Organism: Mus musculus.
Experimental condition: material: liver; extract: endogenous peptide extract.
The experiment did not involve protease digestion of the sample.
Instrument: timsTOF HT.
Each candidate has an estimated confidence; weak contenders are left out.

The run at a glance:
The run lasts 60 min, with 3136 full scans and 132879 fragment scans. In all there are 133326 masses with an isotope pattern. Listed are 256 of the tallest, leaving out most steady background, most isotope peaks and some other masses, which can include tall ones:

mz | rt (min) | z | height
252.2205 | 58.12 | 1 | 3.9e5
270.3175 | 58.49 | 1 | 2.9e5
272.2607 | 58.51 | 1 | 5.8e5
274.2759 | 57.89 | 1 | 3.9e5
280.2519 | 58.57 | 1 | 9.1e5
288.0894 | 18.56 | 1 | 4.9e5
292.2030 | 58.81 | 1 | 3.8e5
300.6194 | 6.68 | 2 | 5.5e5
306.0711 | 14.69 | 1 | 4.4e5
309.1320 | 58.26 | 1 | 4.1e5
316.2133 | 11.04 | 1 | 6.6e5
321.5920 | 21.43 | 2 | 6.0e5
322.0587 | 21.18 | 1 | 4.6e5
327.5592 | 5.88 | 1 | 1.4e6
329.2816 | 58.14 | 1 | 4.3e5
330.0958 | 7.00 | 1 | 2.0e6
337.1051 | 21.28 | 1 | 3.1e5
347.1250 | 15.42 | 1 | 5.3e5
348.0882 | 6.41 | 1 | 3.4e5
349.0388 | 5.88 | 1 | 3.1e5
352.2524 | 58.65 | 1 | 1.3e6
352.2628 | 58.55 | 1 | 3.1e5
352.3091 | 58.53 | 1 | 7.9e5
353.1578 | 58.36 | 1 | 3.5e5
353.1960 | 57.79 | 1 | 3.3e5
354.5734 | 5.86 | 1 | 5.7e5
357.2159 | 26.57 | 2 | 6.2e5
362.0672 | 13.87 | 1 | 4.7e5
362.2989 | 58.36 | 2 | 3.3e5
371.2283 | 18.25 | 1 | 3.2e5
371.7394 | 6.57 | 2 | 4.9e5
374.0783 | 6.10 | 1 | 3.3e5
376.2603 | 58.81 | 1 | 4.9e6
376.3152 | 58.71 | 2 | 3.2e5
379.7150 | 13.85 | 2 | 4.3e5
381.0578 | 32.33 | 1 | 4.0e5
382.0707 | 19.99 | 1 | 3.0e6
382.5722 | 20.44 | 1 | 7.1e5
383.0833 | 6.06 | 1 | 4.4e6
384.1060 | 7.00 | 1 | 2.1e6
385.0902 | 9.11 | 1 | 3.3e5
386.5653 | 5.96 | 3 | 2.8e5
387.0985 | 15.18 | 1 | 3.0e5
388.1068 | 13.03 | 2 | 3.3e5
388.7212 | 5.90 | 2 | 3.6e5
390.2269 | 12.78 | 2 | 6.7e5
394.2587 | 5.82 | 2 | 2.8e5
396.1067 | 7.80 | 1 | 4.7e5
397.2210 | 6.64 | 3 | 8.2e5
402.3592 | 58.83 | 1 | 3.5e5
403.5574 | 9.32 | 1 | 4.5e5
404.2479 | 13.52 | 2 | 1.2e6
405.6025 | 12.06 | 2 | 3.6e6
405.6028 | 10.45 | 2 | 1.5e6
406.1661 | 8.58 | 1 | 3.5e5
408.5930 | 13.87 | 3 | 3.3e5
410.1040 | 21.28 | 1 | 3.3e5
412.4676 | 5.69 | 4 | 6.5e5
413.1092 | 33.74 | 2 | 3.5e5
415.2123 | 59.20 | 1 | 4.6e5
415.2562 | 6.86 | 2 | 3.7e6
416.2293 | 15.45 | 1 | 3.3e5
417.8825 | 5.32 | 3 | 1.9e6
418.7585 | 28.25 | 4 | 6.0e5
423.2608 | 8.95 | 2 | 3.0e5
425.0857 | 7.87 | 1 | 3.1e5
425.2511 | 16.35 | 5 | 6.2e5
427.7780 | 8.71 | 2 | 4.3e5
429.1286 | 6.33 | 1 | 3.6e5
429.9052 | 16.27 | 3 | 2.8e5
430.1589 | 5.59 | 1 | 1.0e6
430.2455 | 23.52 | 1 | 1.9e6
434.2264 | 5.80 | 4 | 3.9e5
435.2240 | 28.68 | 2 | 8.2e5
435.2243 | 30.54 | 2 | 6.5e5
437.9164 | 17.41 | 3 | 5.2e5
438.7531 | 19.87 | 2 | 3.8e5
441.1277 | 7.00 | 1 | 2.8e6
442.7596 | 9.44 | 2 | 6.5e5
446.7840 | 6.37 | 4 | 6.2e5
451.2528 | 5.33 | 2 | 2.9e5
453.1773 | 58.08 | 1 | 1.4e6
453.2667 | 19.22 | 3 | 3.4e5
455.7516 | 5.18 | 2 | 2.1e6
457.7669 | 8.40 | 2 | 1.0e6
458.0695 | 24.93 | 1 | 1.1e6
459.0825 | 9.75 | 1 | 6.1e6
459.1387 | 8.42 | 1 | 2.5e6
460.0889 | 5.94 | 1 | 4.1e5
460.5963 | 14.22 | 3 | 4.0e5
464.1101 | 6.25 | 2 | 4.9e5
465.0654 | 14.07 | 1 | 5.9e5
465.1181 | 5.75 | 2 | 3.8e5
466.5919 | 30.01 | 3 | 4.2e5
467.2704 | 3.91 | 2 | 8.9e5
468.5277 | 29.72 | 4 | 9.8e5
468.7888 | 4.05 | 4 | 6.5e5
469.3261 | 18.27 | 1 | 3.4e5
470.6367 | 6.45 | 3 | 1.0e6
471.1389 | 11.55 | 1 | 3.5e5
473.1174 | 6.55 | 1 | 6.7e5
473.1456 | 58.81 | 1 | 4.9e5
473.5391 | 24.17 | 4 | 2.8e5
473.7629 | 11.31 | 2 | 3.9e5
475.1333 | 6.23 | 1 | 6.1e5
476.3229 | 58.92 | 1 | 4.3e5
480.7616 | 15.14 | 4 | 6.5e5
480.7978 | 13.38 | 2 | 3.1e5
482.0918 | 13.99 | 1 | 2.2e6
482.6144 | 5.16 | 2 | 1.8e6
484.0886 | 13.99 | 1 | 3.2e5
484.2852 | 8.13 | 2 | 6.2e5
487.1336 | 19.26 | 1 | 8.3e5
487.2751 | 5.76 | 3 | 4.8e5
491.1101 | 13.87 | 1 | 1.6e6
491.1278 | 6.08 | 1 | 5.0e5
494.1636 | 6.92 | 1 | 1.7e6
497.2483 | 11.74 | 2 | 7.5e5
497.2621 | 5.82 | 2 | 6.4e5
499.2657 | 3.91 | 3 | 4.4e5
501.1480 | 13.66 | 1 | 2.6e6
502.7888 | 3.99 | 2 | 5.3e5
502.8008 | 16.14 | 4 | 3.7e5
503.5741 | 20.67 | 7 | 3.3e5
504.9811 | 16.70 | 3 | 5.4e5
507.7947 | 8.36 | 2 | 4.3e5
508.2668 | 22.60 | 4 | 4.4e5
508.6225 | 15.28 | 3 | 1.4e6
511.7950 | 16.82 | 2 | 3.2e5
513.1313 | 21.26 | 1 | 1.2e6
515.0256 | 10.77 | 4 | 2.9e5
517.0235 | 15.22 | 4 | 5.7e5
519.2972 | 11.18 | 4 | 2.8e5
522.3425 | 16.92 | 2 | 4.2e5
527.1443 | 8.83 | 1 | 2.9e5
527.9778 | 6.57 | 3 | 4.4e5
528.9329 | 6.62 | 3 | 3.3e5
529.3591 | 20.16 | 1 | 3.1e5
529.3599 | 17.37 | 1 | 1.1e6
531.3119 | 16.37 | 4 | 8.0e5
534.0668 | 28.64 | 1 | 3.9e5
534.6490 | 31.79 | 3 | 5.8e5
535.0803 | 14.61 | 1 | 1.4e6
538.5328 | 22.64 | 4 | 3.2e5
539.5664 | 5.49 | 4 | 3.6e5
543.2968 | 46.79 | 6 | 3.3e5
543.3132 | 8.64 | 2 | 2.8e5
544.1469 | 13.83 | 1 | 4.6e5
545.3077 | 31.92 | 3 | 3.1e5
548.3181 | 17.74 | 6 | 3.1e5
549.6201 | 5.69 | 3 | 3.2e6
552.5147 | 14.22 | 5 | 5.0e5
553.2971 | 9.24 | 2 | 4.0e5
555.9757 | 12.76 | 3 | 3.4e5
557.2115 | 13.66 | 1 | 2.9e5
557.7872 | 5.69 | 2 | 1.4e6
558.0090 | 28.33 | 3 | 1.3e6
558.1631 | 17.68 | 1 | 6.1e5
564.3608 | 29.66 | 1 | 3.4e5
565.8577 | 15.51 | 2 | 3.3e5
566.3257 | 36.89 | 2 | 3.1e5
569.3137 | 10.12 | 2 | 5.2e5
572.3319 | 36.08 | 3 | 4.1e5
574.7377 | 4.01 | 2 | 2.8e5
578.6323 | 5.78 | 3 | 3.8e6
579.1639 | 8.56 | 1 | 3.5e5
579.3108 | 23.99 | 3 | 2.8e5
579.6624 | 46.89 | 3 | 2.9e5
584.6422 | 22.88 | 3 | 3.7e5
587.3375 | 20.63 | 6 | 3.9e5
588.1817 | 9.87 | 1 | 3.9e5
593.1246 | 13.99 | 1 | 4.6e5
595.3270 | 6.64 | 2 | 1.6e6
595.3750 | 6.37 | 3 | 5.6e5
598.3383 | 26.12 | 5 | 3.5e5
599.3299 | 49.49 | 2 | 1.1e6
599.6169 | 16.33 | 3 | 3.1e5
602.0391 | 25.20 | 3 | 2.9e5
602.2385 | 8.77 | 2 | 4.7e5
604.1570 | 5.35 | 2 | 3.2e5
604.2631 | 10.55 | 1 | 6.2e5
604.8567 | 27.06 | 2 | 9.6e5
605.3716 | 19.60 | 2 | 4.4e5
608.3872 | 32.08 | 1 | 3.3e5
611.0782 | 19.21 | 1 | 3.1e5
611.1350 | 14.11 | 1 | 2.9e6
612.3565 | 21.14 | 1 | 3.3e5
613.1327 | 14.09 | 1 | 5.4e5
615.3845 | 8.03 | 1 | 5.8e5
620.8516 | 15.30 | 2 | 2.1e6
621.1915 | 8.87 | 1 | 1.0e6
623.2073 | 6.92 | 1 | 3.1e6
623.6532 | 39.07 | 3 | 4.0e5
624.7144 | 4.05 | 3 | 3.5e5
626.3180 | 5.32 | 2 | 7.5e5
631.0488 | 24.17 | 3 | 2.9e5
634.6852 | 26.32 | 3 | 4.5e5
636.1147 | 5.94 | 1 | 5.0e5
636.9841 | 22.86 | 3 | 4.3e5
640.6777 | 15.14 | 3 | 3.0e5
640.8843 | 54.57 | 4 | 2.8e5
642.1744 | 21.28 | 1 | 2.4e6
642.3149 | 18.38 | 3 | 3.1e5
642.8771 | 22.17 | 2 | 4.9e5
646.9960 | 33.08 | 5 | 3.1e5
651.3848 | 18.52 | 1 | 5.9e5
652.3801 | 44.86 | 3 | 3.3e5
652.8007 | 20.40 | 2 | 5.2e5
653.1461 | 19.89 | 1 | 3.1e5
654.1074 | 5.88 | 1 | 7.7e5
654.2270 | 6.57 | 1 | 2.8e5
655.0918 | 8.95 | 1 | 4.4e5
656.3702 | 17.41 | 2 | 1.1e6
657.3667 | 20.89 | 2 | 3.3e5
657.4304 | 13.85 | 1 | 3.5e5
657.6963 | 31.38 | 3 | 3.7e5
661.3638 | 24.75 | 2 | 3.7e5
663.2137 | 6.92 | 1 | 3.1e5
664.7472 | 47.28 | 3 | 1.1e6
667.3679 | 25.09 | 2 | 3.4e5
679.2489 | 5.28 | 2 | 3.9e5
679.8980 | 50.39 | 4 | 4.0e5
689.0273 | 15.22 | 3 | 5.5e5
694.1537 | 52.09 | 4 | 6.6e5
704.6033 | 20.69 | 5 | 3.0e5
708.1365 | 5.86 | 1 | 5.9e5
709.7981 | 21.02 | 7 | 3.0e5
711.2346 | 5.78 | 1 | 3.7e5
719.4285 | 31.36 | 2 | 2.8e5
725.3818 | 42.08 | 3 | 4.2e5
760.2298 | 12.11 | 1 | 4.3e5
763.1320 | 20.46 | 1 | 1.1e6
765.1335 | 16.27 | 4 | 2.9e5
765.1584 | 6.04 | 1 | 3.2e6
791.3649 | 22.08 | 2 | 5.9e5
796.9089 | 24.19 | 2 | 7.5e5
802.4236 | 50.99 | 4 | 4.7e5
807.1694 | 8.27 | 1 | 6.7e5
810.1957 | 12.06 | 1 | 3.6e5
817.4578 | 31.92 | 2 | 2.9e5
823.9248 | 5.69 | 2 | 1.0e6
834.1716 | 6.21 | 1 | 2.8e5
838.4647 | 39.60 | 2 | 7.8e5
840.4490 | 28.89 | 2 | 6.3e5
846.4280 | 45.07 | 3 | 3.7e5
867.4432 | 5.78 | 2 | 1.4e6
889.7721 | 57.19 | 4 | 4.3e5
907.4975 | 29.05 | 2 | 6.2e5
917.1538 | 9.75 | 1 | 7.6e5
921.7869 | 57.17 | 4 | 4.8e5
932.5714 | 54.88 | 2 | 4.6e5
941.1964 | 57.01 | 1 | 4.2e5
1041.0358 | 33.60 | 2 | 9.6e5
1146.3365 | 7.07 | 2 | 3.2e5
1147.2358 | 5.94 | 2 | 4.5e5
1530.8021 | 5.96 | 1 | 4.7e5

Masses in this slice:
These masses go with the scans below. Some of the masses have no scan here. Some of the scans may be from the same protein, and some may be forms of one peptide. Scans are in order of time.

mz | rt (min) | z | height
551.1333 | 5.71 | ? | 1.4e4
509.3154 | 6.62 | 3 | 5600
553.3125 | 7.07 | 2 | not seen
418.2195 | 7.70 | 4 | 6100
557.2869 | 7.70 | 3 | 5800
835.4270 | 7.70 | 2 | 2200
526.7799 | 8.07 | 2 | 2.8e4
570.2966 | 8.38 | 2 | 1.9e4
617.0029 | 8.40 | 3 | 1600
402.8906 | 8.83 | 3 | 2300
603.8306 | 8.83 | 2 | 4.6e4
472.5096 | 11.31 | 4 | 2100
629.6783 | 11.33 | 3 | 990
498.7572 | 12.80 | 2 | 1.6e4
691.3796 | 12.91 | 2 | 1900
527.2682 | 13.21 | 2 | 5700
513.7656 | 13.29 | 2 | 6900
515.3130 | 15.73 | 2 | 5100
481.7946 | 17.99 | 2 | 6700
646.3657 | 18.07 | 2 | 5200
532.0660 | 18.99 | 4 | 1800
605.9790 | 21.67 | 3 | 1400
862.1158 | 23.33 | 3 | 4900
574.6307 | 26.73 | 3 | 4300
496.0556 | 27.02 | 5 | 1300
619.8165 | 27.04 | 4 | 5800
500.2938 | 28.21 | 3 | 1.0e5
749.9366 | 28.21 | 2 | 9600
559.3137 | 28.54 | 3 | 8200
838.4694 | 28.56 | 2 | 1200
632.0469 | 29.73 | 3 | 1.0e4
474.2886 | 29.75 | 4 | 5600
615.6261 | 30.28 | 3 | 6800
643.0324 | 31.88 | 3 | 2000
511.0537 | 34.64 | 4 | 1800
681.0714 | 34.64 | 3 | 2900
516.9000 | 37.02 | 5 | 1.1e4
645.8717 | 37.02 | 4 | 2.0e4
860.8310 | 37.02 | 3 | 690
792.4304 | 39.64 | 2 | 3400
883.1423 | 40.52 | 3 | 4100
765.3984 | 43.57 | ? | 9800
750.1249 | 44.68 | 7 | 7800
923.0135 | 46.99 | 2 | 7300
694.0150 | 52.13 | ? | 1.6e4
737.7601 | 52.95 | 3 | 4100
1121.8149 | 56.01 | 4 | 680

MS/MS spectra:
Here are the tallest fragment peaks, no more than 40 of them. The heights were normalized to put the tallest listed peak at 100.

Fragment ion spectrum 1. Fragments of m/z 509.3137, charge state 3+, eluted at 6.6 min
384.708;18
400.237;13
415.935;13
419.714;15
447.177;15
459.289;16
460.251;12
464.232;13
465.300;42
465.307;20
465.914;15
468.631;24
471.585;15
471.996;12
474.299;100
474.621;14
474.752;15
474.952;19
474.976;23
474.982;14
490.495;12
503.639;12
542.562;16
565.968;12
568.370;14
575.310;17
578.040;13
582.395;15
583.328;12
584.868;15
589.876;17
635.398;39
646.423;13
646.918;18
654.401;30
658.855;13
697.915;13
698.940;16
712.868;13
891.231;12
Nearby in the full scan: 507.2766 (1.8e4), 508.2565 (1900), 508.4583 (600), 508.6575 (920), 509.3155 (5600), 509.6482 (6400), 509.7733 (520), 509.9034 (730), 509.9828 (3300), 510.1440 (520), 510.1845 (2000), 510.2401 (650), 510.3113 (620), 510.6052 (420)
Putative peptide: [+42.0106]-SKTLKKKKHWLS (0.60) or something unlisted (0.40)
From: Membrane-associated guanylate kinase, WW and PDZ domain-containing protein 3 (Magi3, Q9EQJ9), if the peptide is right
Peaks accounted for: 503.639 -> precursor-NH3³⁺ | 654.401 -> b10²⁺ | 698.940 -> y11²⁺

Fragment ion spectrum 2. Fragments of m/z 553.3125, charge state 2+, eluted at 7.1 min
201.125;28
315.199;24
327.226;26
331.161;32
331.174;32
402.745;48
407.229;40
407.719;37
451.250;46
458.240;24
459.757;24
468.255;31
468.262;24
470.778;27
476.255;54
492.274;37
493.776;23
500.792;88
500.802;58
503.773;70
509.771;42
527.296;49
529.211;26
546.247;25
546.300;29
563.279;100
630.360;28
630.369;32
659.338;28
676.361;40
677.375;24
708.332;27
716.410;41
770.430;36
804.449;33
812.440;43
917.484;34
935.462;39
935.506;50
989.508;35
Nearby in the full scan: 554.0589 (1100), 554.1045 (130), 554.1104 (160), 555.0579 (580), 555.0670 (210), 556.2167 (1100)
Putative peptide: VAMKISQKNS (0.90)
From: Aldehyde dehydrogenase 1A1 (Aldh1a1, P24549)
Peaks accounted for: 201.125 -> internal IS | 331.161 -> y3-NH3 | 458.240 -> y4-H2O | 468.255 -> y8²⁺ | 476.255 -> y4 | 492.274 -> b9-NH3²⁺ | 500.792 -> b9²⁺ | 503.773 -> y9²⁺ | 546.247 -> y5-NH3 | 563.279 -> y5 | 630.360 -> b6 | 659.338 -> y6-NH3 | 676.361 -> y6 | 804.449 -> y7 | 917.484 -> y8-H2O | 935.506 -> y8 | 989.508 -> y9-NH3

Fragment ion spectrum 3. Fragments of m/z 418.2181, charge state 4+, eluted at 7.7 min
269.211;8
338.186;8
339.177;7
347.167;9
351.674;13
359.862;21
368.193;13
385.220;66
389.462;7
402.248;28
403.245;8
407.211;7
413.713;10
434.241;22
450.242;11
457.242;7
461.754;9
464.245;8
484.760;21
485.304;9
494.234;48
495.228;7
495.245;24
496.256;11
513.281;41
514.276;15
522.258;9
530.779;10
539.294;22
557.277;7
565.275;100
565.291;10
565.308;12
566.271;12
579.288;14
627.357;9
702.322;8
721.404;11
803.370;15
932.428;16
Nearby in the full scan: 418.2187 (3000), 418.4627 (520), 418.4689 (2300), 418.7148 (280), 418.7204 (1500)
Putative peptide: RIDQPKETHAFGRD (0.99)
From: Ester hydrolase C11orf54 homolog (Q91V76)
Peaks accounted for: 347.167 -> y3 | 351.674 -> y6²⁺ | 368.193 -> b3-NH3 | 385.220 -> b3 | 413.713 -> precursor-H2O⁴⁺ | 434.241 -> b7²⁺ | 484.760 -> b8²⁺ | 494.234 -> y4 | 496.256 -> b4-NH3 | 513.281 -> b4 | 522.258 -> y9-NH3²⁺ | 565.275 -> y5 | 579.288 -> y10²⁺ | 702.322 -> y6 | 721.404 -> b6-NH3 | 803.370 -> y7 | 932.428 -> y8

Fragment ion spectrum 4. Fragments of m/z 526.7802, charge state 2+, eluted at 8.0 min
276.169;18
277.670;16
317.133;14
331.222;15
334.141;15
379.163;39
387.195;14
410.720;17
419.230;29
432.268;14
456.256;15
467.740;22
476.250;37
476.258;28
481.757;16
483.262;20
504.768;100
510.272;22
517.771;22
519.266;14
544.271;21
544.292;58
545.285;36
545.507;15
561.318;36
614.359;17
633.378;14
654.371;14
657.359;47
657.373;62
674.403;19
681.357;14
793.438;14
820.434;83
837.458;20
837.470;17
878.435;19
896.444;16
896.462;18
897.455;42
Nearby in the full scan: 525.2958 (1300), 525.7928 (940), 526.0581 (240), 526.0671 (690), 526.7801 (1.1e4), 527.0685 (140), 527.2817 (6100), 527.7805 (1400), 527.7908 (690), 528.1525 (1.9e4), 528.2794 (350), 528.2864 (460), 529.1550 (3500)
Putative peptide: TNYLETRR (0.99)
From: LETM1 domain-containing protein 1 (Letmd1, Q924L1)
Peaks accounted for: 331.222 -> y2 | 379.163 -> b3 | 410.720 -> y6-NH3²⁺ | 419.230 -> y6²⁺ | 432.268 -> y3 | 467.740 -> y7-NH3²⁺ | 476.258 -> y7²⁺ | 517.771 -> precursor-H2O²⁺ | 544.292 -> y4-NH3 | 561.318 -> y4 | 657.373 -> y5-NH3 | 674.403 -> y5 | 820.434 -> y6-NH3 | 837.458 -> y6 | 878.435 -> b7

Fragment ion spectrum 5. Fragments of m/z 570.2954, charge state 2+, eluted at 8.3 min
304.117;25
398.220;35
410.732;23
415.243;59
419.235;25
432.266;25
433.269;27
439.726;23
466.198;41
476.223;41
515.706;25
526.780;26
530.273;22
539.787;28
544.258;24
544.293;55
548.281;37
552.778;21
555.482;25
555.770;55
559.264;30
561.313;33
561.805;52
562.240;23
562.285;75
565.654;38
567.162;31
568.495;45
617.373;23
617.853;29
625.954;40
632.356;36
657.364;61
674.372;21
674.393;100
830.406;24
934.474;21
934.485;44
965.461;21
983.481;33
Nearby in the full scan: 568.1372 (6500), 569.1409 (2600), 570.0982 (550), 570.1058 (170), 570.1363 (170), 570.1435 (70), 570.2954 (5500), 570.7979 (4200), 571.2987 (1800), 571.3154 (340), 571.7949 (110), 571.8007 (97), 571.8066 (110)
Compared with scan 4, this peptide measures about 87.03 Da heavier. Recurring here: scan 4's y3, y4, y5 and y6²⁺. Shifted by that mass: scan 4's b3 to 466.198 (b4 here), b7 to 965.461 (b8 here).
Putative peptide: STNYLETRR (0.99)
From: LETM1 domain-containing protein 1 (Letmd1, Q924L1)
Peaks accounted for: 415.243 -> y3-NH3 | 419.235 -> y6²⁺ | 432.266 -> y3 | 466.198 -> b4 | 526.780 -> y8²⁺ | 544.293 -> y4-NH3 | 561.313 -> y4 | 562.240 -> b5-NH3 | 657.364 -> y5-NH3 | 674.393 -> y5 | 934.474 -> y7-NH3 | 965.461 -> b8

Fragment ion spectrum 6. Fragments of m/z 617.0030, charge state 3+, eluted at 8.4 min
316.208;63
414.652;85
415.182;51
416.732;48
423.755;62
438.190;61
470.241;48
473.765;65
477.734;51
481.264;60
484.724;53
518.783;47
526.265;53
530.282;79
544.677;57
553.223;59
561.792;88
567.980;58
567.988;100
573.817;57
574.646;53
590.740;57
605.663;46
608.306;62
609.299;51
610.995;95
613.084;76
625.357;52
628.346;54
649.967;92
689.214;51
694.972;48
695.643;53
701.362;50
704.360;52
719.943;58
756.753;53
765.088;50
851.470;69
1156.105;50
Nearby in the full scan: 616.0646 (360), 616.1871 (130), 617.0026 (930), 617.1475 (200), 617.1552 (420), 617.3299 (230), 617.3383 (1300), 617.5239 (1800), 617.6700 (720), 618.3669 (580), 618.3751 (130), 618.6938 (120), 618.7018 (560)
Putative peptide: KGQKVGEFSGANKEKLE (0.90)
From: Thioredoxin (Txn, P10639)
Peaks accounted for: 481.264 -> b9²⁺ | 561.792 -> y10²⁺ | 610.995 -> precursor-H2O³⁺ | 704.360 -> y13²⁺ | 851.470 -> b16²⁺

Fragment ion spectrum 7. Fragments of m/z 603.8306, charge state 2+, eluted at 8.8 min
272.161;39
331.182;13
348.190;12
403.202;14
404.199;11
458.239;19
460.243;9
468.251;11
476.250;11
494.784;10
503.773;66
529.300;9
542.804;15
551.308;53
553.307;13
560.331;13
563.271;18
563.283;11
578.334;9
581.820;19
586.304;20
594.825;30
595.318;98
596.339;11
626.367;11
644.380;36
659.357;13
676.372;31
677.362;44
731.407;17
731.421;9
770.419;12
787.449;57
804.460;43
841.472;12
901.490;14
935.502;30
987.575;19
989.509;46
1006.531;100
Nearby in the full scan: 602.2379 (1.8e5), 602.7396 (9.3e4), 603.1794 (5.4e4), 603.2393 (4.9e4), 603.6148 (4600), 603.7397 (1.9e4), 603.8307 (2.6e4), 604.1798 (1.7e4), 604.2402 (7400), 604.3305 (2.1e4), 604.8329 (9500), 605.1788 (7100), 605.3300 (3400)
Compared with scan 2, the neutral mass is about 101.04 Da heavier. The peaks in common include that scan's y4, y5, y6, y7, y8, y8²⁺ and y9²⁺. Shifted by that mass, divided by the ion's charge: that scan's b6 to 731.407 (b7 here), b9²⁺ to 551.308 (b10²⁺ here).
Putative peptide: TVAMKISQKNS (0.99)
From: Aldehyde dehydrogenase 1A1 (Aldh1a1, P24549)
Peaks accounted for: 272.161 -> b3 | 331.182 -> internal AMK | 348.190 -> y3 | 403.202 -> b4 | 458.239 -> y4-H2O | 468.251 -> y8²⁺ | 476.250 -> y4 | 503.773 -> y9²⁺ | 542.804 -> b10-NH3²⁺ | 551.308 -> b10²⁺ | 553.307 -> y10²⁺ | 563.283 -> y5 | 594.825 -> precursor-H2O²⁺ | 595.318 -> precursor-NH3²⁺ | 626.367 -> b6-H2O | 644.380 -> b6 | 676.372 -> y6 | 731.407 -> b7 | 804.460 -> y7 | 841.472 -> b8-H2O | 935.502 -> y8 | 987.575 -> b9 | 989.509 -> y9-NH3 | 1006.531 -> y9

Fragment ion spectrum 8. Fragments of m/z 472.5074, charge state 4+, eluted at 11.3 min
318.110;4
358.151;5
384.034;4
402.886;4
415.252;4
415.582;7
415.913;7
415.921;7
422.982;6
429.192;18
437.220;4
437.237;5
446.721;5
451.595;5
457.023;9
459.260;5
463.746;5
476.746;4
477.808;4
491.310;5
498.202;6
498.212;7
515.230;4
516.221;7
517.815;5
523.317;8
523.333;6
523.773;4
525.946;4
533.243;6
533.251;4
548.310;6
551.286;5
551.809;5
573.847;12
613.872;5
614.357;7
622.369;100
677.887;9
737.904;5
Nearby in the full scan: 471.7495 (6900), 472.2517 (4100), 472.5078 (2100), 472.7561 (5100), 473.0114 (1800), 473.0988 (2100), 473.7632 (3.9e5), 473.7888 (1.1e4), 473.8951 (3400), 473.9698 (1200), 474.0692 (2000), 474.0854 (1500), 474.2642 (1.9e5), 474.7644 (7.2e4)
Putative peptide: YHGASQPTQTKRRLML (0.90)
From: Calcium uptake protein 1, mitochondrial (Micu1, Q8VCX5)
Peaks accounted for: 358.151 -> b3 | 415.252 -> y10³⁺ | 429.192 -> b4 | 459.260 -> internal TQTK | 498.212 -> b5-H2O | 516.221 -> b5 | 523.317 -> y8²⁺ | 573.847 -> y9²⁺ | 622.369 -> y10²⁺ | 677.887 -> y11-NH3²⁺

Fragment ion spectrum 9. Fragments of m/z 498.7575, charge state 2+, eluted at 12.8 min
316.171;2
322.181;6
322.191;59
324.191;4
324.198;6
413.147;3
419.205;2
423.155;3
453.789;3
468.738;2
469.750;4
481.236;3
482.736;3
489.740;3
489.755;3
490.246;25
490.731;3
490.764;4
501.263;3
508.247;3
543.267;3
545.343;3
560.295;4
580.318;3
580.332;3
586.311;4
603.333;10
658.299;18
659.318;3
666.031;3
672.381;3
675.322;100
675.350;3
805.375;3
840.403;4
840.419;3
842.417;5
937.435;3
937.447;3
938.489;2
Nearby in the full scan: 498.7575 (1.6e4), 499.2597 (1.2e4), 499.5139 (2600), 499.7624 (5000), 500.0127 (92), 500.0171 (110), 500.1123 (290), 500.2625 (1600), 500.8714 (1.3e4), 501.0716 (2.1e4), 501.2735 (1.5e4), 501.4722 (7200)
Putative peptide: RAFNADFR (0.95)
From: Isovaleryl-CoA dehydrogenase, mitochondrial (Ivd, Q9JHI5)
Peaks accounted for: 322.191 -> y2 | 419.205 -> y3-H2O | 489.755 -> precursor-H2O²⁺ | 490.246 -> precursor-NH3²⁺ | 508.247 -> y4 | 543.267 -> b5-NH3 | 560.295 -> b5 | 658.299 -> b6-NH3 | 675.322 -> b6 | 805.375 -> b7-NH3 | 840.403 -> y7

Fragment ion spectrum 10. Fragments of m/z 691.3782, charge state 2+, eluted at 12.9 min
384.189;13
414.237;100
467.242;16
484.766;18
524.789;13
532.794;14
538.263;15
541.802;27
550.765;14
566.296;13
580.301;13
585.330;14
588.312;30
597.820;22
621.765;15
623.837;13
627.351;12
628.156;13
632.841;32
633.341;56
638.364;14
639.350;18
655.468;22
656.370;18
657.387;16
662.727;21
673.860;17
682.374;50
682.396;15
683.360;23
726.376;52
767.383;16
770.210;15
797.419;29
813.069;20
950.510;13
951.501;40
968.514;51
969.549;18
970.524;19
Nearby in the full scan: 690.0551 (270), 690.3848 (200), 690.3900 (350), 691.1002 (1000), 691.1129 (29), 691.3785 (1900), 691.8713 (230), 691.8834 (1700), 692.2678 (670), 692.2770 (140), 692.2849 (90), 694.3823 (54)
Putative peptide: QAAKSVAPTNPQAV (0.90)
From: Large ribosomal subunit protein bL9m (Mrpl9, Q99N94)
Peaks accounted for: 384.189 -> internal APTN | 414.237 -> y4 | 484.766 -> b10²⁺ | 538.263 -> internal PTNPQ | 585.330 -> b6 | 588.312 -> b12-H2O²⁺ | 623.837 -> b13-H2O²⁺ | 627.351 -> y13²⁺ | 632.841 -> b13²⁺ | 638.364 -> b7-H2O | 639.350 -> b7-NH3 | 656.370 -> b7 | 682.374 -> precursor-H2O²⁺ | 726.376 -> y7 | 797.419 -> y8 | 950.510 -> b10-H2O | 951.501 -> b10-NH3 | 968.514 -> b10

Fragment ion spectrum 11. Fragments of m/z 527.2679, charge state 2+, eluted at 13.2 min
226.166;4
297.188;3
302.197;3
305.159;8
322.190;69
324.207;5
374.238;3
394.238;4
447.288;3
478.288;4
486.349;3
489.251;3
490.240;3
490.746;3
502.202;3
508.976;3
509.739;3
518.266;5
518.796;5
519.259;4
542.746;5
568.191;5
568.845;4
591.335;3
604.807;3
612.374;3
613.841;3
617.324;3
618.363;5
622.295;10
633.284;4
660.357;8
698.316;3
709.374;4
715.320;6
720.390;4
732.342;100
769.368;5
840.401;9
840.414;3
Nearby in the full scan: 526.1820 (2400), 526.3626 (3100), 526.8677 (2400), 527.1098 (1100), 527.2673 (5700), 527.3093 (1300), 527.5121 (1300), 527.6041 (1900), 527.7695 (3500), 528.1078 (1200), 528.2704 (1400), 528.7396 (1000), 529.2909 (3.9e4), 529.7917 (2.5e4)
Relative to scan 9, the neutral mass is about 57.02 Da heavier. Recurring here: scan 9's y2 and y7. Shifted by that mass: that scan's b5 to 617.324 (b6 here), b6 to 732.342 (b7 here).
Putative peptide: GRAFNADFR (0.99)
From: Isovaleryl-CoA dehydrogenase, mitochondrial (Ivd, Q9JHI5)
Peaks accounted for: 305.159 -> y2-NH3 | 322.190 -> y2 | 490.240 -> y4-H2O | 518.266 -> precursor-H2O²⁺ | 617.324 -> b6 | 622.295 -> y5 | 715.320 -> b7-NH3 | 732.342 -> b7 | 769.368 -> y6 | 840.401 -> y7

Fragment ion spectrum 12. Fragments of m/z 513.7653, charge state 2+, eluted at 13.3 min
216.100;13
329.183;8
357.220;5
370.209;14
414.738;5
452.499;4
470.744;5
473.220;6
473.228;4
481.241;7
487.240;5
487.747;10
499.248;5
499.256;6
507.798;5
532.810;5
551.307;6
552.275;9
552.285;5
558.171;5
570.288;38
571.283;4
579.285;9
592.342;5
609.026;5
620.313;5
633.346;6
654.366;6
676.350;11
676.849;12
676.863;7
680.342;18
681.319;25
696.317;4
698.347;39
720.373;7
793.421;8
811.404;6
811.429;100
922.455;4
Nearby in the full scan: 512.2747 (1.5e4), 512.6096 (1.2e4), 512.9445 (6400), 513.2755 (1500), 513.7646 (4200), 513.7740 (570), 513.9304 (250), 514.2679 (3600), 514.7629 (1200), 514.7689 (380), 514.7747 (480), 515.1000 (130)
Putative peptide: QSIQPGSPVN (0.95)
From: Plexin-B1 (Plxnb1, Q8CJH3)
Peaks accounted for: 216.100 -> b2 | 329.183 -> b3 | 473.228 -> y5 | 552.275 -> y6-H2O | 570.288 -> y6 | 680.342 -> b7-H2O | 681.319 -> b7-NH3 | 698.347 -> b7 | 793.421 -> y8-H2O | 811.429 -> y8

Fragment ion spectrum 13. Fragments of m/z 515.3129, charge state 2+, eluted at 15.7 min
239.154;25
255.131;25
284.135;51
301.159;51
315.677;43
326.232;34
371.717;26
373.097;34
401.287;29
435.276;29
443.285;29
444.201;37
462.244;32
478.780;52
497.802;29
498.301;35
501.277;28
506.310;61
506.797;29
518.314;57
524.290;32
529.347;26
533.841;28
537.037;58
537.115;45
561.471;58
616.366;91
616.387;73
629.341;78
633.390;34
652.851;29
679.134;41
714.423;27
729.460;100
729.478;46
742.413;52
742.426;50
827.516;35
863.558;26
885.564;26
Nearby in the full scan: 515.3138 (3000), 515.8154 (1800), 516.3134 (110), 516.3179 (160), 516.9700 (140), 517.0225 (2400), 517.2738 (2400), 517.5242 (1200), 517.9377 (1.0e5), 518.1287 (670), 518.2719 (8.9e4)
Putative peptide: GSRLSGALLR (0.99)
From: Hydroxyproline dehydrogenase (Prodh2, Q8VCZ9)
Peaks accounted for: 284.135 -> b3-NH3 | 301.159 -> b3 | 371.717 -> b8²⁺ | 401.287 -> y3 | 443.285 -> y8²⁺ | 501.277 -> b5 | 506.310 -> precursor-H2O²⁺ | 506.797 -> precursor-NH3²⁺ | 529.347 -> y5 | 616.387 -> y6 | 629.341 -> b7 | 714.423 -> a8 | 729.460 -> y7 | 742.426 -> b8 | 885.564 -> y8

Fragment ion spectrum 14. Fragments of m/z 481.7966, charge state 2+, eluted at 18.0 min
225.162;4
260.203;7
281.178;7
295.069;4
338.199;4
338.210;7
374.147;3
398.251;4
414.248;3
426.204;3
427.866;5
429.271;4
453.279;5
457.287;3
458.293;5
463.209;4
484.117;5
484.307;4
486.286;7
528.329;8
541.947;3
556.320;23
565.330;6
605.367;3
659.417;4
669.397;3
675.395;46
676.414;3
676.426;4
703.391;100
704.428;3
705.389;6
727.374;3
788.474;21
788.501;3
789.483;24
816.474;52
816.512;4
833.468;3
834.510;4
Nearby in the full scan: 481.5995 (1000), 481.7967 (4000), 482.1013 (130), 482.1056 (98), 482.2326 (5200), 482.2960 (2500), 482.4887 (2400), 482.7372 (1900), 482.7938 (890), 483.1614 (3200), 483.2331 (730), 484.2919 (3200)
Putative peptide: AGRISAFLK (0.95)
From: NADH dehydrogenase [ubiquinone] 1 alpha subcomplex subunit 3 (Ndufa3, Q9CQ91)
Peaks accounted for: 398.251 -> b4 | 414.248 -> internal GRIS | 528.329 -> a6 | 556.320 -> b6 | 565.330 -> y5 | 675.395 -> a7 | 703.391 -> b7 | 788.474 -> a8 | 816.474 -> b8 | 816.512 -> y7-H2O | 834.510 -> y7

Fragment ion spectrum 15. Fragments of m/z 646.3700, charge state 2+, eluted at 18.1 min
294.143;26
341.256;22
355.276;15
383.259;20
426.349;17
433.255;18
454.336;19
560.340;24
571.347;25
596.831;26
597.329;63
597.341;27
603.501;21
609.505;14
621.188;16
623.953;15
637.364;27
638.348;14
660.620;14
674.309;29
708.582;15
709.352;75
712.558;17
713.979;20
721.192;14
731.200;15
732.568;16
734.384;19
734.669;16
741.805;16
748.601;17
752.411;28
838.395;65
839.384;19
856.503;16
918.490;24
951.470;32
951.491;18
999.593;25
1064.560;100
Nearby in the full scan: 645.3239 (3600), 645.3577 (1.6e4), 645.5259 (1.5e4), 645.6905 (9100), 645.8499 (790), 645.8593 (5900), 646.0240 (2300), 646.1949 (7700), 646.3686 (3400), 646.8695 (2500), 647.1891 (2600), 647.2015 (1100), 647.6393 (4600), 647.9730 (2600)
Putative peptide: VKLIESKEAFQ (0.99)
From: Thioredoxin (Txn, P10639)
Peaks accounted for: 294.143 -> y2 | 341.256 -> b3 | 454.336 -> b4 | 596.831 -> y10²⁺ | 637.364 -> precursor-H2O²⁺ | 709.352 -> y6 | 838.395 -> y7 | 951.470 -> y8 | 1064.560 -> y9

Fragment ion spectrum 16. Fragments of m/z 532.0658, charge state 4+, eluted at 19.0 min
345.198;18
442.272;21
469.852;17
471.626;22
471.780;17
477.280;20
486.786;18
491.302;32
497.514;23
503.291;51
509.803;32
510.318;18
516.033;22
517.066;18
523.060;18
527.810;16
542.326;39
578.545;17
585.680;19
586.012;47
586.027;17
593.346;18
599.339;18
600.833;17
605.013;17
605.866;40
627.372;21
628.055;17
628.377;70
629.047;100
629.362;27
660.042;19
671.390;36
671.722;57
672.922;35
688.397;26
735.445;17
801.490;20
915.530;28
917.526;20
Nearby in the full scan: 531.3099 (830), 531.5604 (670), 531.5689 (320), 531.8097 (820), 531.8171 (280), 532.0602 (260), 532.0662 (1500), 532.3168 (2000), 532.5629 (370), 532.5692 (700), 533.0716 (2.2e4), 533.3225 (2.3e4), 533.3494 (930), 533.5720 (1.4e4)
Putative peptide: LEKGLDGAKKAVGGLGKLGKDA (0.90)
From: Dermcidin (DCD, P81605, Homo sapiens), a common contaminant
Peaks accounted for: 471.626 -> y15³⁺ | 503.291 -> y5 | 527.810 -> precursor-NH3⁴⁺ | 585.680 -> y19³⁺ | 605.866 -> b12²⁺ | 628.377 -> y20³⁺ | 671.390 -> y21³⁺ | 671.722 -> y21³⁺ iso1 | 688.397 -> y7 | 735.445 -> y16²⁺ | 801.490 -> y8 | 915.530 -> y10

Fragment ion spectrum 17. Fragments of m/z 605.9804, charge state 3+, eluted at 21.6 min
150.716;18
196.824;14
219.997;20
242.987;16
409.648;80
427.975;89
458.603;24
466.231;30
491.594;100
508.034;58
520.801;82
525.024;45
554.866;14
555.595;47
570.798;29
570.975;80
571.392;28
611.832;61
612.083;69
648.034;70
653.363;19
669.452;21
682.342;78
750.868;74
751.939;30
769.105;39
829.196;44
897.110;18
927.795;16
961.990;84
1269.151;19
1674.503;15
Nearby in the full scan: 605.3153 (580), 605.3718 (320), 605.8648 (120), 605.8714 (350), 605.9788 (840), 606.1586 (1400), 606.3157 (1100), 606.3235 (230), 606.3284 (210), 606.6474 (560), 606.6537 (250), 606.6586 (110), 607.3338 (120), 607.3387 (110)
Putative peptide: unknown

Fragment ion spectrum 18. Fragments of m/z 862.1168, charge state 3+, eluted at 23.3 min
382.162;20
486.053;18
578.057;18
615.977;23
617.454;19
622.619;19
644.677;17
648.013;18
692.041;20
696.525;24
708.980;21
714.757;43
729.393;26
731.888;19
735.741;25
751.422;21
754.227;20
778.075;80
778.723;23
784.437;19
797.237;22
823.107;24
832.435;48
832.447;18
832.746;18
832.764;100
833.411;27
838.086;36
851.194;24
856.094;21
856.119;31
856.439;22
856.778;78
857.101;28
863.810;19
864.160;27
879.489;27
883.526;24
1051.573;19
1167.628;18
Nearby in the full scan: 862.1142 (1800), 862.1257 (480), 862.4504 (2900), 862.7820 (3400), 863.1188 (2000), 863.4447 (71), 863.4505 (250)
Putative peptide: KGQKVGEFSGANKEKLEASITEYA (0.60) or something unlisted (0.40)
From: Thioredoxin (Txn, P10639), if the peptide is right
Peaks accounted for: 382.162 -> y3 | 856.119 -> precursor-H2O³⁺ | 856.439 -> precursor-NH3³⁺ | 1051.573 -> b20²⁺

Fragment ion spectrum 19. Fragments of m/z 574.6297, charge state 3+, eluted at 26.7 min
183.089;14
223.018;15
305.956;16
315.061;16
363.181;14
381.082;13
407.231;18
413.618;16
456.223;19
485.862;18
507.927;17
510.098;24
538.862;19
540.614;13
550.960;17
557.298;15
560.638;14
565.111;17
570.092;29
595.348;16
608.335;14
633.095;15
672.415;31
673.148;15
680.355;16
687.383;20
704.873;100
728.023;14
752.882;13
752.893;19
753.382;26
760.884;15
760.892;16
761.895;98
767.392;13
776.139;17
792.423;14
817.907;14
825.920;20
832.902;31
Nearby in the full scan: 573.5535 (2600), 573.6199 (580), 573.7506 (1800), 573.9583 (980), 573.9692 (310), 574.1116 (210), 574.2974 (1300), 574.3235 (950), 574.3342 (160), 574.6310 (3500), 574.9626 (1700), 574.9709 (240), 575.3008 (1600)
Putative peptide: AQNPLSQADRPHQLF (0.90)
From: Splicing factor 3B subunit 4 (Sf3b4, Q8QZY9)
Peaks accounted for: 407.231 -> y3 | 704.873 -> y12²⁺ | 752.882 -> y13-H2O²⁺ | 753.382 -> y13-NH3²⁺ | 761.895 -> y13²⁺ | 825.920 -> y14²⁺

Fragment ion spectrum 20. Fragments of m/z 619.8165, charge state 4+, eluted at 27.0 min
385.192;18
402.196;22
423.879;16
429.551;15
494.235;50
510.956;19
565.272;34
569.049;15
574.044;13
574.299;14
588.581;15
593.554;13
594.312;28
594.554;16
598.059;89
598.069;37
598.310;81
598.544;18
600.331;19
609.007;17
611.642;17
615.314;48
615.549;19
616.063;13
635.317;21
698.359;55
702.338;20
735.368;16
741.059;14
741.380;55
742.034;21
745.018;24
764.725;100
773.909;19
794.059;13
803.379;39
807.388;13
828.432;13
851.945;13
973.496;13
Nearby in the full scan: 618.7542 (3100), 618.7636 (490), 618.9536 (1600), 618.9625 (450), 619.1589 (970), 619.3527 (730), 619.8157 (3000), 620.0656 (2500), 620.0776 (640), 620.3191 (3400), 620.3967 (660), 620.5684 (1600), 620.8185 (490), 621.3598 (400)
Against scan 3, the neutral mass is about 806.39 Da heavier. Shared peaks include that scan's y4, y5, y6 and y7.
Putative peptide: SPAQFLYRIDQPKETHAFGRD (0.90)
From: Ester hydrolase C11orf54 homolog (Q91V76)
Peaks accounted for: 402.196 -> y7²⁺ | 494.235 -> y4 | 565.272 -> y5 | 598.059 -> y20⁴⁺ | 598.310 -> y20⁴⁺ iso1 | 611.642 -> y15³⁺ | 615.314 -> precursor-H2O⁴⁺ | 615.549 -> precursor-NH3⁴⁺ | 698.359 -> y17³⁺ | 702.338 -> y6 | 764.725 -> y19³⁺ | 803.379 -> y7 | 828.432 -> b14-H2O²⁺ | 973.496 -> y16²⁺

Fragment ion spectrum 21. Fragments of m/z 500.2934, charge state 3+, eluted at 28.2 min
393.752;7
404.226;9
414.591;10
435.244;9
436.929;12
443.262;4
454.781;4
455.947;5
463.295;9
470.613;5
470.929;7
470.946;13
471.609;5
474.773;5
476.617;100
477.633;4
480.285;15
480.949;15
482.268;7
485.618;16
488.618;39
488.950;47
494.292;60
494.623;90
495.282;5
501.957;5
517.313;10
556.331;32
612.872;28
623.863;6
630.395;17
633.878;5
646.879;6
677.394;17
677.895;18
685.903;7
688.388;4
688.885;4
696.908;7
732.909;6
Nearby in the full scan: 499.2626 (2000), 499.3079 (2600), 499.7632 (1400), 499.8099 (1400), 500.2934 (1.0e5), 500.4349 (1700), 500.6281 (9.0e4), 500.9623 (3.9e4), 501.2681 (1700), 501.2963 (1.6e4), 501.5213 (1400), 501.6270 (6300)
Putative peptide: QELWRRLLGRTA (0.90)
From: Hydroxyproline dehydrogenase (Prodh2, Q8VCZ9)
Peaks accounted for: 393.752 -> y7²⁺ | 404.226 -> y4 | 414.591 -> y10³⁺ | 435.244 -> b6²⁺ | 463.295 -> y8-NH3²⁺ | 494.292 -> precursor-H2O³⁺ | 494.623 -> precursor-NH3³⁺ | 517.313 -> y5 | 556.331 -> y9-NH3²⁺ | 612.872 -> y10-NH3²⁺ | 630.395 -> y6 | 677.394 -> y11-NH3²⁺ | 677.895 -> y11-NH3²⁺ iso1 | 685.903 -> y11²⁺ | 696.908 -> b11-NH3²⁺

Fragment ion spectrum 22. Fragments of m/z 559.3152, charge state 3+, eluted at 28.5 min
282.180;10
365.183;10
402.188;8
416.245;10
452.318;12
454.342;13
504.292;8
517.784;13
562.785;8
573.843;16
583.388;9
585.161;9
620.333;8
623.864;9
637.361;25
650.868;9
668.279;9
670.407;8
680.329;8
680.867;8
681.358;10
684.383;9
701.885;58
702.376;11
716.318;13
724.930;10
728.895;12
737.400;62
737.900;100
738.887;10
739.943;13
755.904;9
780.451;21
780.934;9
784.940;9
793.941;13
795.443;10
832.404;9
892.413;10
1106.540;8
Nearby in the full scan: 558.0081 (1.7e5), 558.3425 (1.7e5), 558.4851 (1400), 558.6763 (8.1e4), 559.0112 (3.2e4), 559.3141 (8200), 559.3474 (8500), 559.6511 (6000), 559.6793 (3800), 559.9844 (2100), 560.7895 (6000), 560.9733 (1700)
Putative peptide: VKLIESKEAFQEALA (0.99)
From: Thioredoxin (Txn, P10639)
Peaks accounted for: 454.342 -> b4 | 583.388 -> b5 | 637.361 -> b11²⁺ | 670.407 -> b6 | 701.885 -> b12²⁺ | 728.895 -> b13-NH3²⁺ | 737.400 -> b13²⁺ | 737.900 -> b13²⁺ iso1 | 784.940 -> b14-H2O²⁺ | 793.941 -> b14²⁺

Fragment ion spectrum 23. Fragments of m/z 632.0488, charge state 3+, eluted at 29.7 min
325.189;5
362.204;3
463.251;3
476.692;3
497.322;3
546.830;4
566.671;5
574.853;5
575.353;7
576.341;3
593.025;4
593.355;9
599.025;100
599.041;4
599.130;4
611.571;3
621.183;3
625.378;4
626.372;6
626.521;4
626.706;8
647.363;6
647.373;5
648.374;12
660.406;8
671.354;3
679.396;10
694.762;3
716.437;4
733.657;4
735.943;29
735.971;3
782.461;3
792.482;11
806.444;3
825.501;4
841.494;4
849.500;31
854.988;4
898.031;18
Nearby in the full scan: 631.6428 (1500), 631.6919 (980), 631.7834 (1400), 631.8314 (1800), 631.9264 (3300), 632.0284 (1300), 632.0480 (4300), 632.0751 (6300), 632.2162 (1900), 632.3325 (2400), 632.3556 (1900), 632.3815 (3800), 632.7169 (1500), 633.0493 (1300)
Putative peptide: VPNILARAGNLKAITAGSK (0.99)
From: Endonuclease G, mitochondrial (Endog, O08600)
Peaks accounted for: 325.189 -> internal PNI | 362.204 -> y4 | 463.251 -> y5 | 566.671 -> y17³⁺ | 576.341 -> y6 | 599.025 -> y18³⁺ | 626.372 -> precursor-NH3³⁺ | 626.706 -> precursor-NH3³⁺ iso1 | 647.373 -> y7 | 679.396 -> y14²⁺ | 716.437 -> b14²⁺ | 735.943 -> y15²⁺ | 792.482 -> y16²⁺ | 849.500 -> y17²⁺ | 898.031 -> y18²⁺

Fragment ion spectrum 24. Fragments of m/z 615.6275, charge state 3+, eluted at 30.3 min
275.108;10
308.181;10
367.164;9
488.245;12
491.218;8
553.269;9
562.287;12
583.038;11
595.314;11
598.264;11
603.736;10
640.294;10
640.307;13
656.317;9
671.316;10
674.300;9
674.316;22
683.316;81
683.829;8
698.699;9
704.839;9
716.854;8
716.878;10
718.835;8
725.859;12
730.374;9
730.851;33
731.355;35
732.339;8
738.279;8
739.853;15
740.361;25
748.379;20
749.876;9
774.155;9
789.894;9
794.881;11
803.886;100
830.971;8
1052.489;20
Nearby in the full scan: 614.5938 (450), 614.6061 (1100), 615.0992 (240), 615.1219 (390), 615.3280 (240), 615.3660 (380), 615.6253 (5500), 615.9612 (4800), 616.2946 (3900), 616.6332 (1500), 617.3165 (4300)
Putative peptide: VAHFTFHPDPESLQYG (0.90)
From: 2-oxoisovalerate dehydrogenase subunit beta, mitochondrial (Bckdhb, Q6P3A8)
Peaks accounted for: 367.164 -> y3 | 674.316 -> b12-H2O²⁺ | 683.316 -> b12²⁺ | 730.851 -> b13-H2O²⁺ | 731.355 -> b13-H2O²⁺ iso1 | 739.853 -> b13²⁺ | 740.361 -> b13²⁺ iso1 | 794.881 -> b14-H2O²⁺ | 803.886 -> b14²⁺ | 1052.489 -> b9

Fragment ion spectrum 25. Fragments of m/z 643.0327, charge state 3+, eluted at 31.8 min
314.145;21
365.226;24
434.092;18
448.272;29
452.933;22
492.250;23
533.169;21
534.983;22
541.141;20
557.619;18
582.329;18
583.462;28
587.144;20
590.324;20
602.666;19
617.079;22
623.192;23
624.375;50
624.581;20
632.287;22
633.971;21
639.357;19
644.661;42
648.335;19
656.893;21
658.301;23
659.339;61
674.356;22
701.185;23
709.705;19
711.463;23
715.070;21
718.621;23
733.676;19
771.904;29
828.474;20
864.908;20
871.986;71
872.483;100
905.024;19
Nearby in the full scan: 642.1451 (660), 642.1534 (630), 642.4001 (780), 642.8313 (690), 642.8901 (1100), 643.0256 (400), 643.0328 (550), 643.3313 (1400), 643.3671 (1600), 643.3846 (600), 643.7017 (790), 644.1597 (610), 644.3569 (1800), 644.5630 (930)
Putative peptide: AISLIIHHDSEPNLLVR (0.60) or something unlisted (0.40)
From: AP-2 complex subunit alpha-2 (Ap2a2, P17427), if the peptide is right
Peaks accounted for: 648.335 -> b12-H2O²⁺ | 711.463 -> y6 | 828.474 -> y14²⁺ | 871.986 -> y15²⁺ | 872.483 -> y15²⁺ iso1

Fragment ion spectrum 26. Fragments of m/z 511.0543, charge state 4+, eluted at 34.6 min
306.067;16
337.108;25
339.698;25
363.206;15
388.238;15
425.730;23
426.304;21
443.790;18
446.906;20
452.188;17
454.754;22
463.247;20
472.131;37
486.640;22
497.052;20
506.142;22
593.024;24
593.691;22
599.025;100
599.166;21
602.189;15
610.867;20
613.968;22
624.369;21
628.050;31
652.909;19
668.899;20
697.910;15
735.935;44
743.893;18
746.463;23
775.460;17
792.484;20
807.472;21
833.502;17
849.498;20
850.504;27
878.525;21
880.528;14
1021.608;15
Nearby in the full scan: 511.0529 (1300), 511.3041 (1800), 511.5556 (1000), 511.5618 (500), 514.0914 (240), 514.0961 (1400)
Relative to scan 23, this peptide measures about 147.06 Da heavier. Shared peaks include that scan's y5, y15²⁺, y16²⁺, y17²⁺ and y18³⁺.
Putative peptide: FVPNILARAGNLKAITAGSK (0.90)
From: Endonuclease G, mitochondrial (Endog, O08600)
Peaks accounted for: 388.238 -> y8²⁺ | 426.304 -> internal LKAI | 463.247 -> y5 | 599.025 -> y18³⁺ | 697.910 -> b13²⁺ | 735.935 -> y15²⁺ | 775.460 -> y8 | 792.484 -> y16²⁺ | 849.498 -> y17²⁺

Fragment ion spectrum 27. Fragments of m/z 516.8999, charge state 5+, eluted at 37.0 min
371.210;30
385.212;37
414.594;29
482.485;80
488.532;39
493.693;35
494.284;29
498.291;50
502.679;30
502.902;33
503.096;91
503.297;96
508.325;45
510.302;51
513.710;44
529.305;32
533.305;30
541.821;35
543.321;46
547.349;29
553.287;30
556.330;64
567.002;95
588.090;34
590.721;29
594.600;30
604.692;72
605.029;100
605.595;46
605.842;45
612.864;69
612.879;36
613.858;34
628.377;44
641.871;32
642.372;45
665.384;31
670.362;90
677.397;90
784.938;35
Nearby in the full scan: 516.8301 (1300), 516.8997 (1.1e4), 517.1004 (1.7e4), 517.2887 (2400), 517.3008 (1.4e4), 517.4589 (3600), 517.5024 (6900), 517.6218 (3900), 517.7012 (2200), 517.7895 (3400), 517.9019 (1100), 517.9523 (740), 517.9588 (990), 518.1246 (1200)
Putative peptide: GARREQALLSQELWRRLLGRTA (0.90)
From: Hydroxyproline dehydrogenase (Prodh2, Q8VCZ9)
Peaks accounted for: 385.212 -> b7²⁺ | 414.594 -> y10³⁺ | 498.291 -> b9²⁺ | 529.305 -> y13³⁺ | 533.305 -> b10-NH3²⁺ | 541.821 -> b10²⁺ | 553.287 -> b5-NH3 | 556.330 -> y9-NH3²⁺ | 567.002 -> y14³⁺ | 604.692 -> y15³⁺ | 605.029 -> y15³⁺ iso1 | 605.842 -> b11²⁺ | 612.864 -> y10-NH3²⁺ | 628.377 -> y16³⁺ | 670.362 -> b12²⁺ | 677.397 -> y11-NH3²⁺ | 784.938 -> y13-NH3²⁺

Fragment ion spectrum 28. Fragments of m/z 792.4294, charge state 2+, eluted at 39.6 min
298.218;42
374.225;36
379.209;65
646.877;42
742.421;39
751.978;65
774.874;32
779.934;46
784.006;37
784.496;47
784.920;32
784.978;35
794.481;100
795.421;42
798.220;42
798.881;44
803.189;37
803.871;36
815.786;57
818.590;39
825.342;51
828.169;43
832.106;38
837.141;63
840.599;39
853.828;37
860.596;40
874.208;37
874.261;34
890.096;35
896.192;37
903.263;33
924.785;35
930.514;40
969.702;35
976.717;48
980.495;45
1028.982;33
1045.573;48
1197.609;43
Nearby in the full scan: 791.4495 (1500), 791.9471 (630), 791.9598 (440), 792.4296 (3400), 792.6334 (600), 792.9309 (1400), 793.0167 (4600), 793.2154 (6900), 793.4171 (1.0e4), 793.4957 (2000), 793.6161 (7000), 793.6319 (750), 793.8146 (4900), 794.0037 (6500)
Putative peptide: HGLAFQAWSQRLLG (0.60) or something unlisted (0.40)
From: Hydroxyproline dehydrogenase (Prodh2, Q8VCZ9), if the peptide is right
Peaks accounted for: 379.209 -> b4 | 930.514 -> y8

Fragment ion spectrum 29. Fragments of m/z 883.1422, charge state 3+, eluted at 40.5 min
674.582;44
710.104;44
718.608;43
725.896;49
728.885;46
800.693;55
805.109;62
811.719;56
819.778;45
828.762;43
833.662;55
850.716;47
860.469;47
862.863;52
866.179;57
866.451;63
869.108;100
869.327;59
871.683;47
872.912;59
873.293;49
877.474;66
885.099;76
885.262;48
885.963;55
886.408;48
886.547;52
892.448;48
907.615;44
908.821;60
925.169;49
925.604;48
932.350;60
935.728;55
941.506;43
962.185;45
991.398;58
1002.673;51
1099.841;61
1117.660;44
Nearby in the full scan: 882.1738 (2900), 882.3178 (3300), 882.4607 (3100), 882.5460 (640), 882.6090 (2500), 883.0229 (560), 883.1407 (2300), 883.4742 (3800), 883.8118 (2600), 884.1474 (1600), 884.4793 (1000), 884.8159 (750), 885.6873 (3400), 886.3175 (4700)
Putative peptide: RTWGLQATNAVSPLKEQIMAFASK (0.40) or SGRAGPHRGNATSFVFKQKTITTW (0.10) or something unlisted (0.50)
From: Ubiquinone biosynthesis monooxygenase COQ6, mitochondrial (Coq6, Q8R1S0), if the peptide is right
Peaks accounted for (top candidate): 877.474 -> precursor-NH3³⁺

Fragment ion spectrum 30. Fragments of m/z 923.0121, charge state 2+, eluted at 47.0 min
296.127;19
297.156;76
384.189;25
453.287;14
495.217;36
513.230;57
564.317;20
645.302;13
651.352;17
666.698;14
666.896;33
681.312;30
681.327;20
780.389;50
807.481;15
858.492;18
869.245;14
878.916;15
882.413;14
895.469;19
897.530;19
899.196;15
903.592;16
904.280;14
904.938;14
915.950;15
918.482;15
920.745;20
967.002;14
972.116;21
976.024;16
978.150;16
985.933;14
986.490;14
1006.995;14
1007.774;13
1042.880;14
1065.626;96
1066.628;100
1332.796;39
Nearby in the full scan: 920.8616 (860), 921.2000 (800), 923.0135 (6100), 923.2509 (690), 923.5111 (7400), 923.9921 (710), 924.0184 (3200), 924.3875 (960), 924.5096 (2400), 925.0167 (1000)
Putative peptide: [+42.0106]-SSPAQPAVPAPLADLKIQ (0.90)
From: Aldehyde dehydrogenase 1A1 (Aldh1a1, P24549)
Peaks accounted for: 296.127 -> b3-H2O | 297.156 -> internal PAQ | 384.189 -> internal SPAQ | 495.217 -> b5-H2O | 513.230 -> b5 | 564.317 -> internal PAQPAV | 666.896 -> y13²⁺ | 681.327 -> b7 | 780.389 -> b8 | 858.492 -> y17²⁺ | 897.530 -> y8 | 1065.626 -> y10 | 1066.628 -> y10 iso1 | 1332.796 -> y13

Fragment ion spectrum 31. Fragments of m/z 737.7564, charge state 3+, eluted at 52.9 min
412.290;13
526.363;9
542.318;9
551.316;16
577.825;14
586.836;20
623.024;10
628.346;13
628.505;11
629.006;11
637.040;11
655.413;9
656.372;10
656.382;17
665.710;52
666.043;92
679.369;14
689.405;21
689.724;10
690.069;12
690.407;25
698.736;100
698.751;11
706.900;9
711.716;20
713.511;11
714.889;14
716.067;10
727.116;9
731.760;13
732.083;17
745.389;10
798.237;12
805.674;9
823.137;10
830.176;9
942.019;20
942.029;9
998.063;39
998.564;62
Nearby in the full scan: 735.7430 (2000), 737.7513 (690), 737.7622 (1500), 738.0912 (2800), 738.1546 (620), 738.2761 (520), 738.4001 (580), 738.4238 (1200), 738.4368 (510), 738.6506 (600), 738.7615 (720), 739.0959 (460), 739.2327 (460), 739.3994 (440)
Putative peptide: [+42.0106]-AGRISAFLKNAWAKEPVLVV (0.90)
From: NADH dehydrogenase [ubiquinone] 1 alpha subcomplex subunit 3 (Ndufa3, Q9CQ91)
Peaks accounted for: 526.363 -> y5 | 577.825 -> b11-NH3²⁺ | 655.413 -> y6 | 679.369 -> b12²⁺ | 714.889 -> b13²⁺ | 731.760 -> precursor-H2O³⁺ | 732.083 -> precursor-NH3³⁺ | 745.389 -> b7 | 998.063 -> b18²⁺ | 998.564 -> b18²⁺ iso1

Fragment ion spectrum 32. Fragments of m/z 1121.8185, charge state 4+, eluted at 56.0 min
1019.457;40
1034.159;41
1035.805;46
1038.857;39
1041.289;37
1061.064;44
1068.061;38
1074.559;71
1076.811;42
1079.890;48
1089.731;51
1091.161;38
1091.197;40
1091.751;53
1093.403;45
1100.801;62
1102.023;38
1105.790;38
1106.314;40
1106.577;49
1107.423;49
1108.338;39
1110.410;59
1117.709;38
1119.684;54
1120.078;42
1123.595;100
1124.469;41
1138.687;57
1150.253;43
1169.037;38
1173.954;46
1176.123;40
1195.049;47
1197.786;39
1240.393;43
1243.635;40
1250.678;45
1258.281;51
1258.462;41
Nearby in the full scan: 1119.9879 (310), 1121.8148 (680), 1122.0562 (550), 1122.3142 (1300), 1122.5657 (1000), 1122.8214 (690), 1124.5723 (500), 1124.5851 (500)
Putative peptide: no peptide assigned

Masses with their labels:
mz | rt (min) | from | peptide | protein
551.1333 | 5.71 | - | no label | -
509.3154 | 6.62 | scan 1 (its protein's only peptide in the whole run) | [+42.0106]-SKTLKKKKHWLS (uncertain) | Magi3, if the peptide is right (rests on one peptide)
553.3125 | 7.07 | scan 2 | VAMKISQKNS | Aldh1a1
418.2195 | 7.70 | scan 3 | RIDQPKETHAFGRD | Ester hydrolase C11orf54 homolog (Q91V76)
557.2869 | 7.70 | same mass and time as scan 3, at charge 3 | RIDQPKETHAFGRD | Ester hydrolase C11orf54 homolog (Q91V76)
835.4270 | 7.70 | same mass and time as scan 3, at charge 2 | RIDQPKETHAFGRD | Ester hydrolase C11orf54 homolog (Q91V76)
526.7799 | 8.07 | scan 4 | TNYLETRR | Letmd1
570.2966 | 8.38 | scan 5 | STNYLETRR | Letmd1
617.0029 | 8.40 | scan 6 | KGQKVGEFSGANKEKLE | Txn
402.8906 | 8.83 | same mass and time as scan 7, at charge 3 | TVAMKISQKNS | Aldh1a1
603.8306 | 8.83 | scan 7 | TVAMKISQKNS | Aldh1a1
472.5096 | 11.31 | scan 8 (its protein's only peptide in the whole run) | YHGASQPTQTKRRLML | Micu1 (rests on one peptide)
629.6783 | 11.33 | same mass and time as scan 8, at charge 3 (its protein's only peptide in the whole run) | YHGASQPTQTKRRLML | Micu1 (rests on one peptide)
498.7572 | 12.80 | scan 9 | RAFNADFR | Ivd
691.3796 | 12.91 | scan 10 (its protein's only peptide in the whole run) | QAAKSVAPTNPQAV | Mrpl9 (rests on one peptide)
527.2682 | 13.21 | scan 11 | GRAFNADFR | Ivd
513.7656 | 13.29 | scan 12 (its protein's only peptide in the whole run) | QSIQPGSPVN | Plxnb1 (rests on one peptide)
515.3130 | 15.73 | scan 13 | GSRLSGALLR | Prodh2
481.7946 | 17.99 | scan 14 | AGRISAFLK | Ndufa3
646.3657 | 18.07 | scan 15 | VKLIESKEAFQ | Txn
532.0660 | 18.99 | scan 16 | LEKGLDGAKKAVGGLGKLGKDA | DCD of Homo sapiens, a contaminant
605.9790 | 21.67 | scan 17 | no label | -
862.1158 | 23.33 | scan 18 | KGQKVGEFSGANKEKLEASITEYA (uncertain) | Txn, if the peptide is right
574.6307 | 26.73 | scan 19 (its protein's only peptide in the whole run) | AQNPLSQADRPHQLF | Sf3b4 (rests on one peptide)
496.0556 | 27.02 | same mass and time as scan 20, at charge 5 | SPAQFLYRIDQPKETHAFGRD | Ester hydrolase C11orf54 homolog (Q91V76)
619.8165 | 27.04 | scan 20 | SPAQFLYRIDQPKETHAFGRD | Ester hydrolase C11orf54 homolog (Q91V76)
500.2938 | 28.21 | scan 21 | QELWRRLLGRTA | Prodh2
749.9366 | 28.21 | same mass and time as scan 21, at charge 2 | QELWRRLLGRTA | Prodh2
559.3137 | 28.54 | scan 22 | VKLIESKEAFQEALA | Txn
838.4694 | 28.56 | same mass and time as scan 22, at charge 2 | VKLIESKEAFQEALA | Txn
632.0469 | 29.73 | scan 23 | VPNILARAGNLKAITAGSK | Endog
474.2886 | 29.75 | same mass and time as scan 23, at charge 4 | VPNILARAGNLKAITAGSK | Endog
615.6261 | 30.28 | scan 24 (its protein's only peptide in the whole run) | VAHFTFHPDPESLQYG | Bckdhb (rests on one peptide)
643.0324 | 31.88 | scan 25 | AISLIIHHDSEPNLLVR (uncertain) | Ap2a2, if the peptide is right
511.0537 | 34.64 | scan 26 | FVPNILARAGNLKAITAGSK | Endog
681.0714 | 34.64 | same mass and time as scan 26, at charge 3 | FVPNILARAGNLKAITAGSK | Endog
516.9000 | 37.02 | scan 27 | GARREQALLSQELWRRLLGRTA | Prodh2
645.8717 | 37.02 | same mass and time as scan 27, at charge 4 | GARREQALLSQELWRRLLGRTA | Prodh2
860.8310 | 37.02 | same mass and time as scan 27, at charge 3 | GARREQALLSQELWRRLLGRTA | Prodh2
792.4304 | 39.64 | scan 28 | HGLAFQAWSQRLLG (uncertain) | Prodh2, if the peptide is right
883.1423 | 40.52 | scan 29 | RTWGLQATNAVSPLKEQIMAFASK (only a guess) | Coq6, if the peptide is right
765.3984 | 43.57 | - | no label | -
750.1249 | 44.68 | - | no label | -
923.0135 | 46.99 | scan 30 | [+42.0106]-SSPAQPAVPAPLADLKIQ | Aldh1a1
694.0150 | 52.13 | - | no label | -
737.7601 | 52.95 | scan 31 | [+42.0106]-AGRISAFLKNAWAKEPVLVV | Ndufa3
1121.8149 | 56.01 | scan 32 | no label | -

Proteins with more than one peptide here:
- Scans 2, 7 and 30: 3 peptides of Aldehyde dehydrogenase 1A1 (Aldh1a1, P24549). These scans cover residues 2-19 and 491-501 of its 501 residues.
- Scans 3 and 20: 2 peptides of Ester hydrolase C11orf54 homolog (Q91V76). These scans cover residues 295-315 of its 315 residues.
- Scans 4 and 5: 2 peptides of LETM1 domain-containing protein 1 (Letmd1, Q924L1). These scans cover residues 352-360 of its 360 residues.
- Scans 6, 15 and 22: 3 peptides of Thioredoxin (Txn, P10639). These scans cover residues 2-16 and 82-98 of its 105 residues. Scan 18 may belong here too.
- Scans 9 and 11: 2 peptides of Isovaleryl-CoA dehydrogenase, mitochondrial (Ivd, Q9JHI5). These scans cover residues 416-424 of its 424 residues.
- Scans 13, 21 and 27: 3 peptides of Hydroxyproline dehydrogenase (Prodh2, Q8VCZ9). These scans cover residues 68-77 and 435-456 of its 456 residues. Scan 28 may belong here too.
- Scans 14 and 31: 2 peptides of NADH dehydrogenase [ubiquinone] 1 alpha subcomplex subunit 3 (Ndufa3, Q9CQ91). These scans cover residues 2-21 of its 84 residues.
- Scans 23 and 26: 2 peptides of Endonuclease G, mitochondrial (Endog, O08600). These scans cover residues 275-294 of its 294 residues.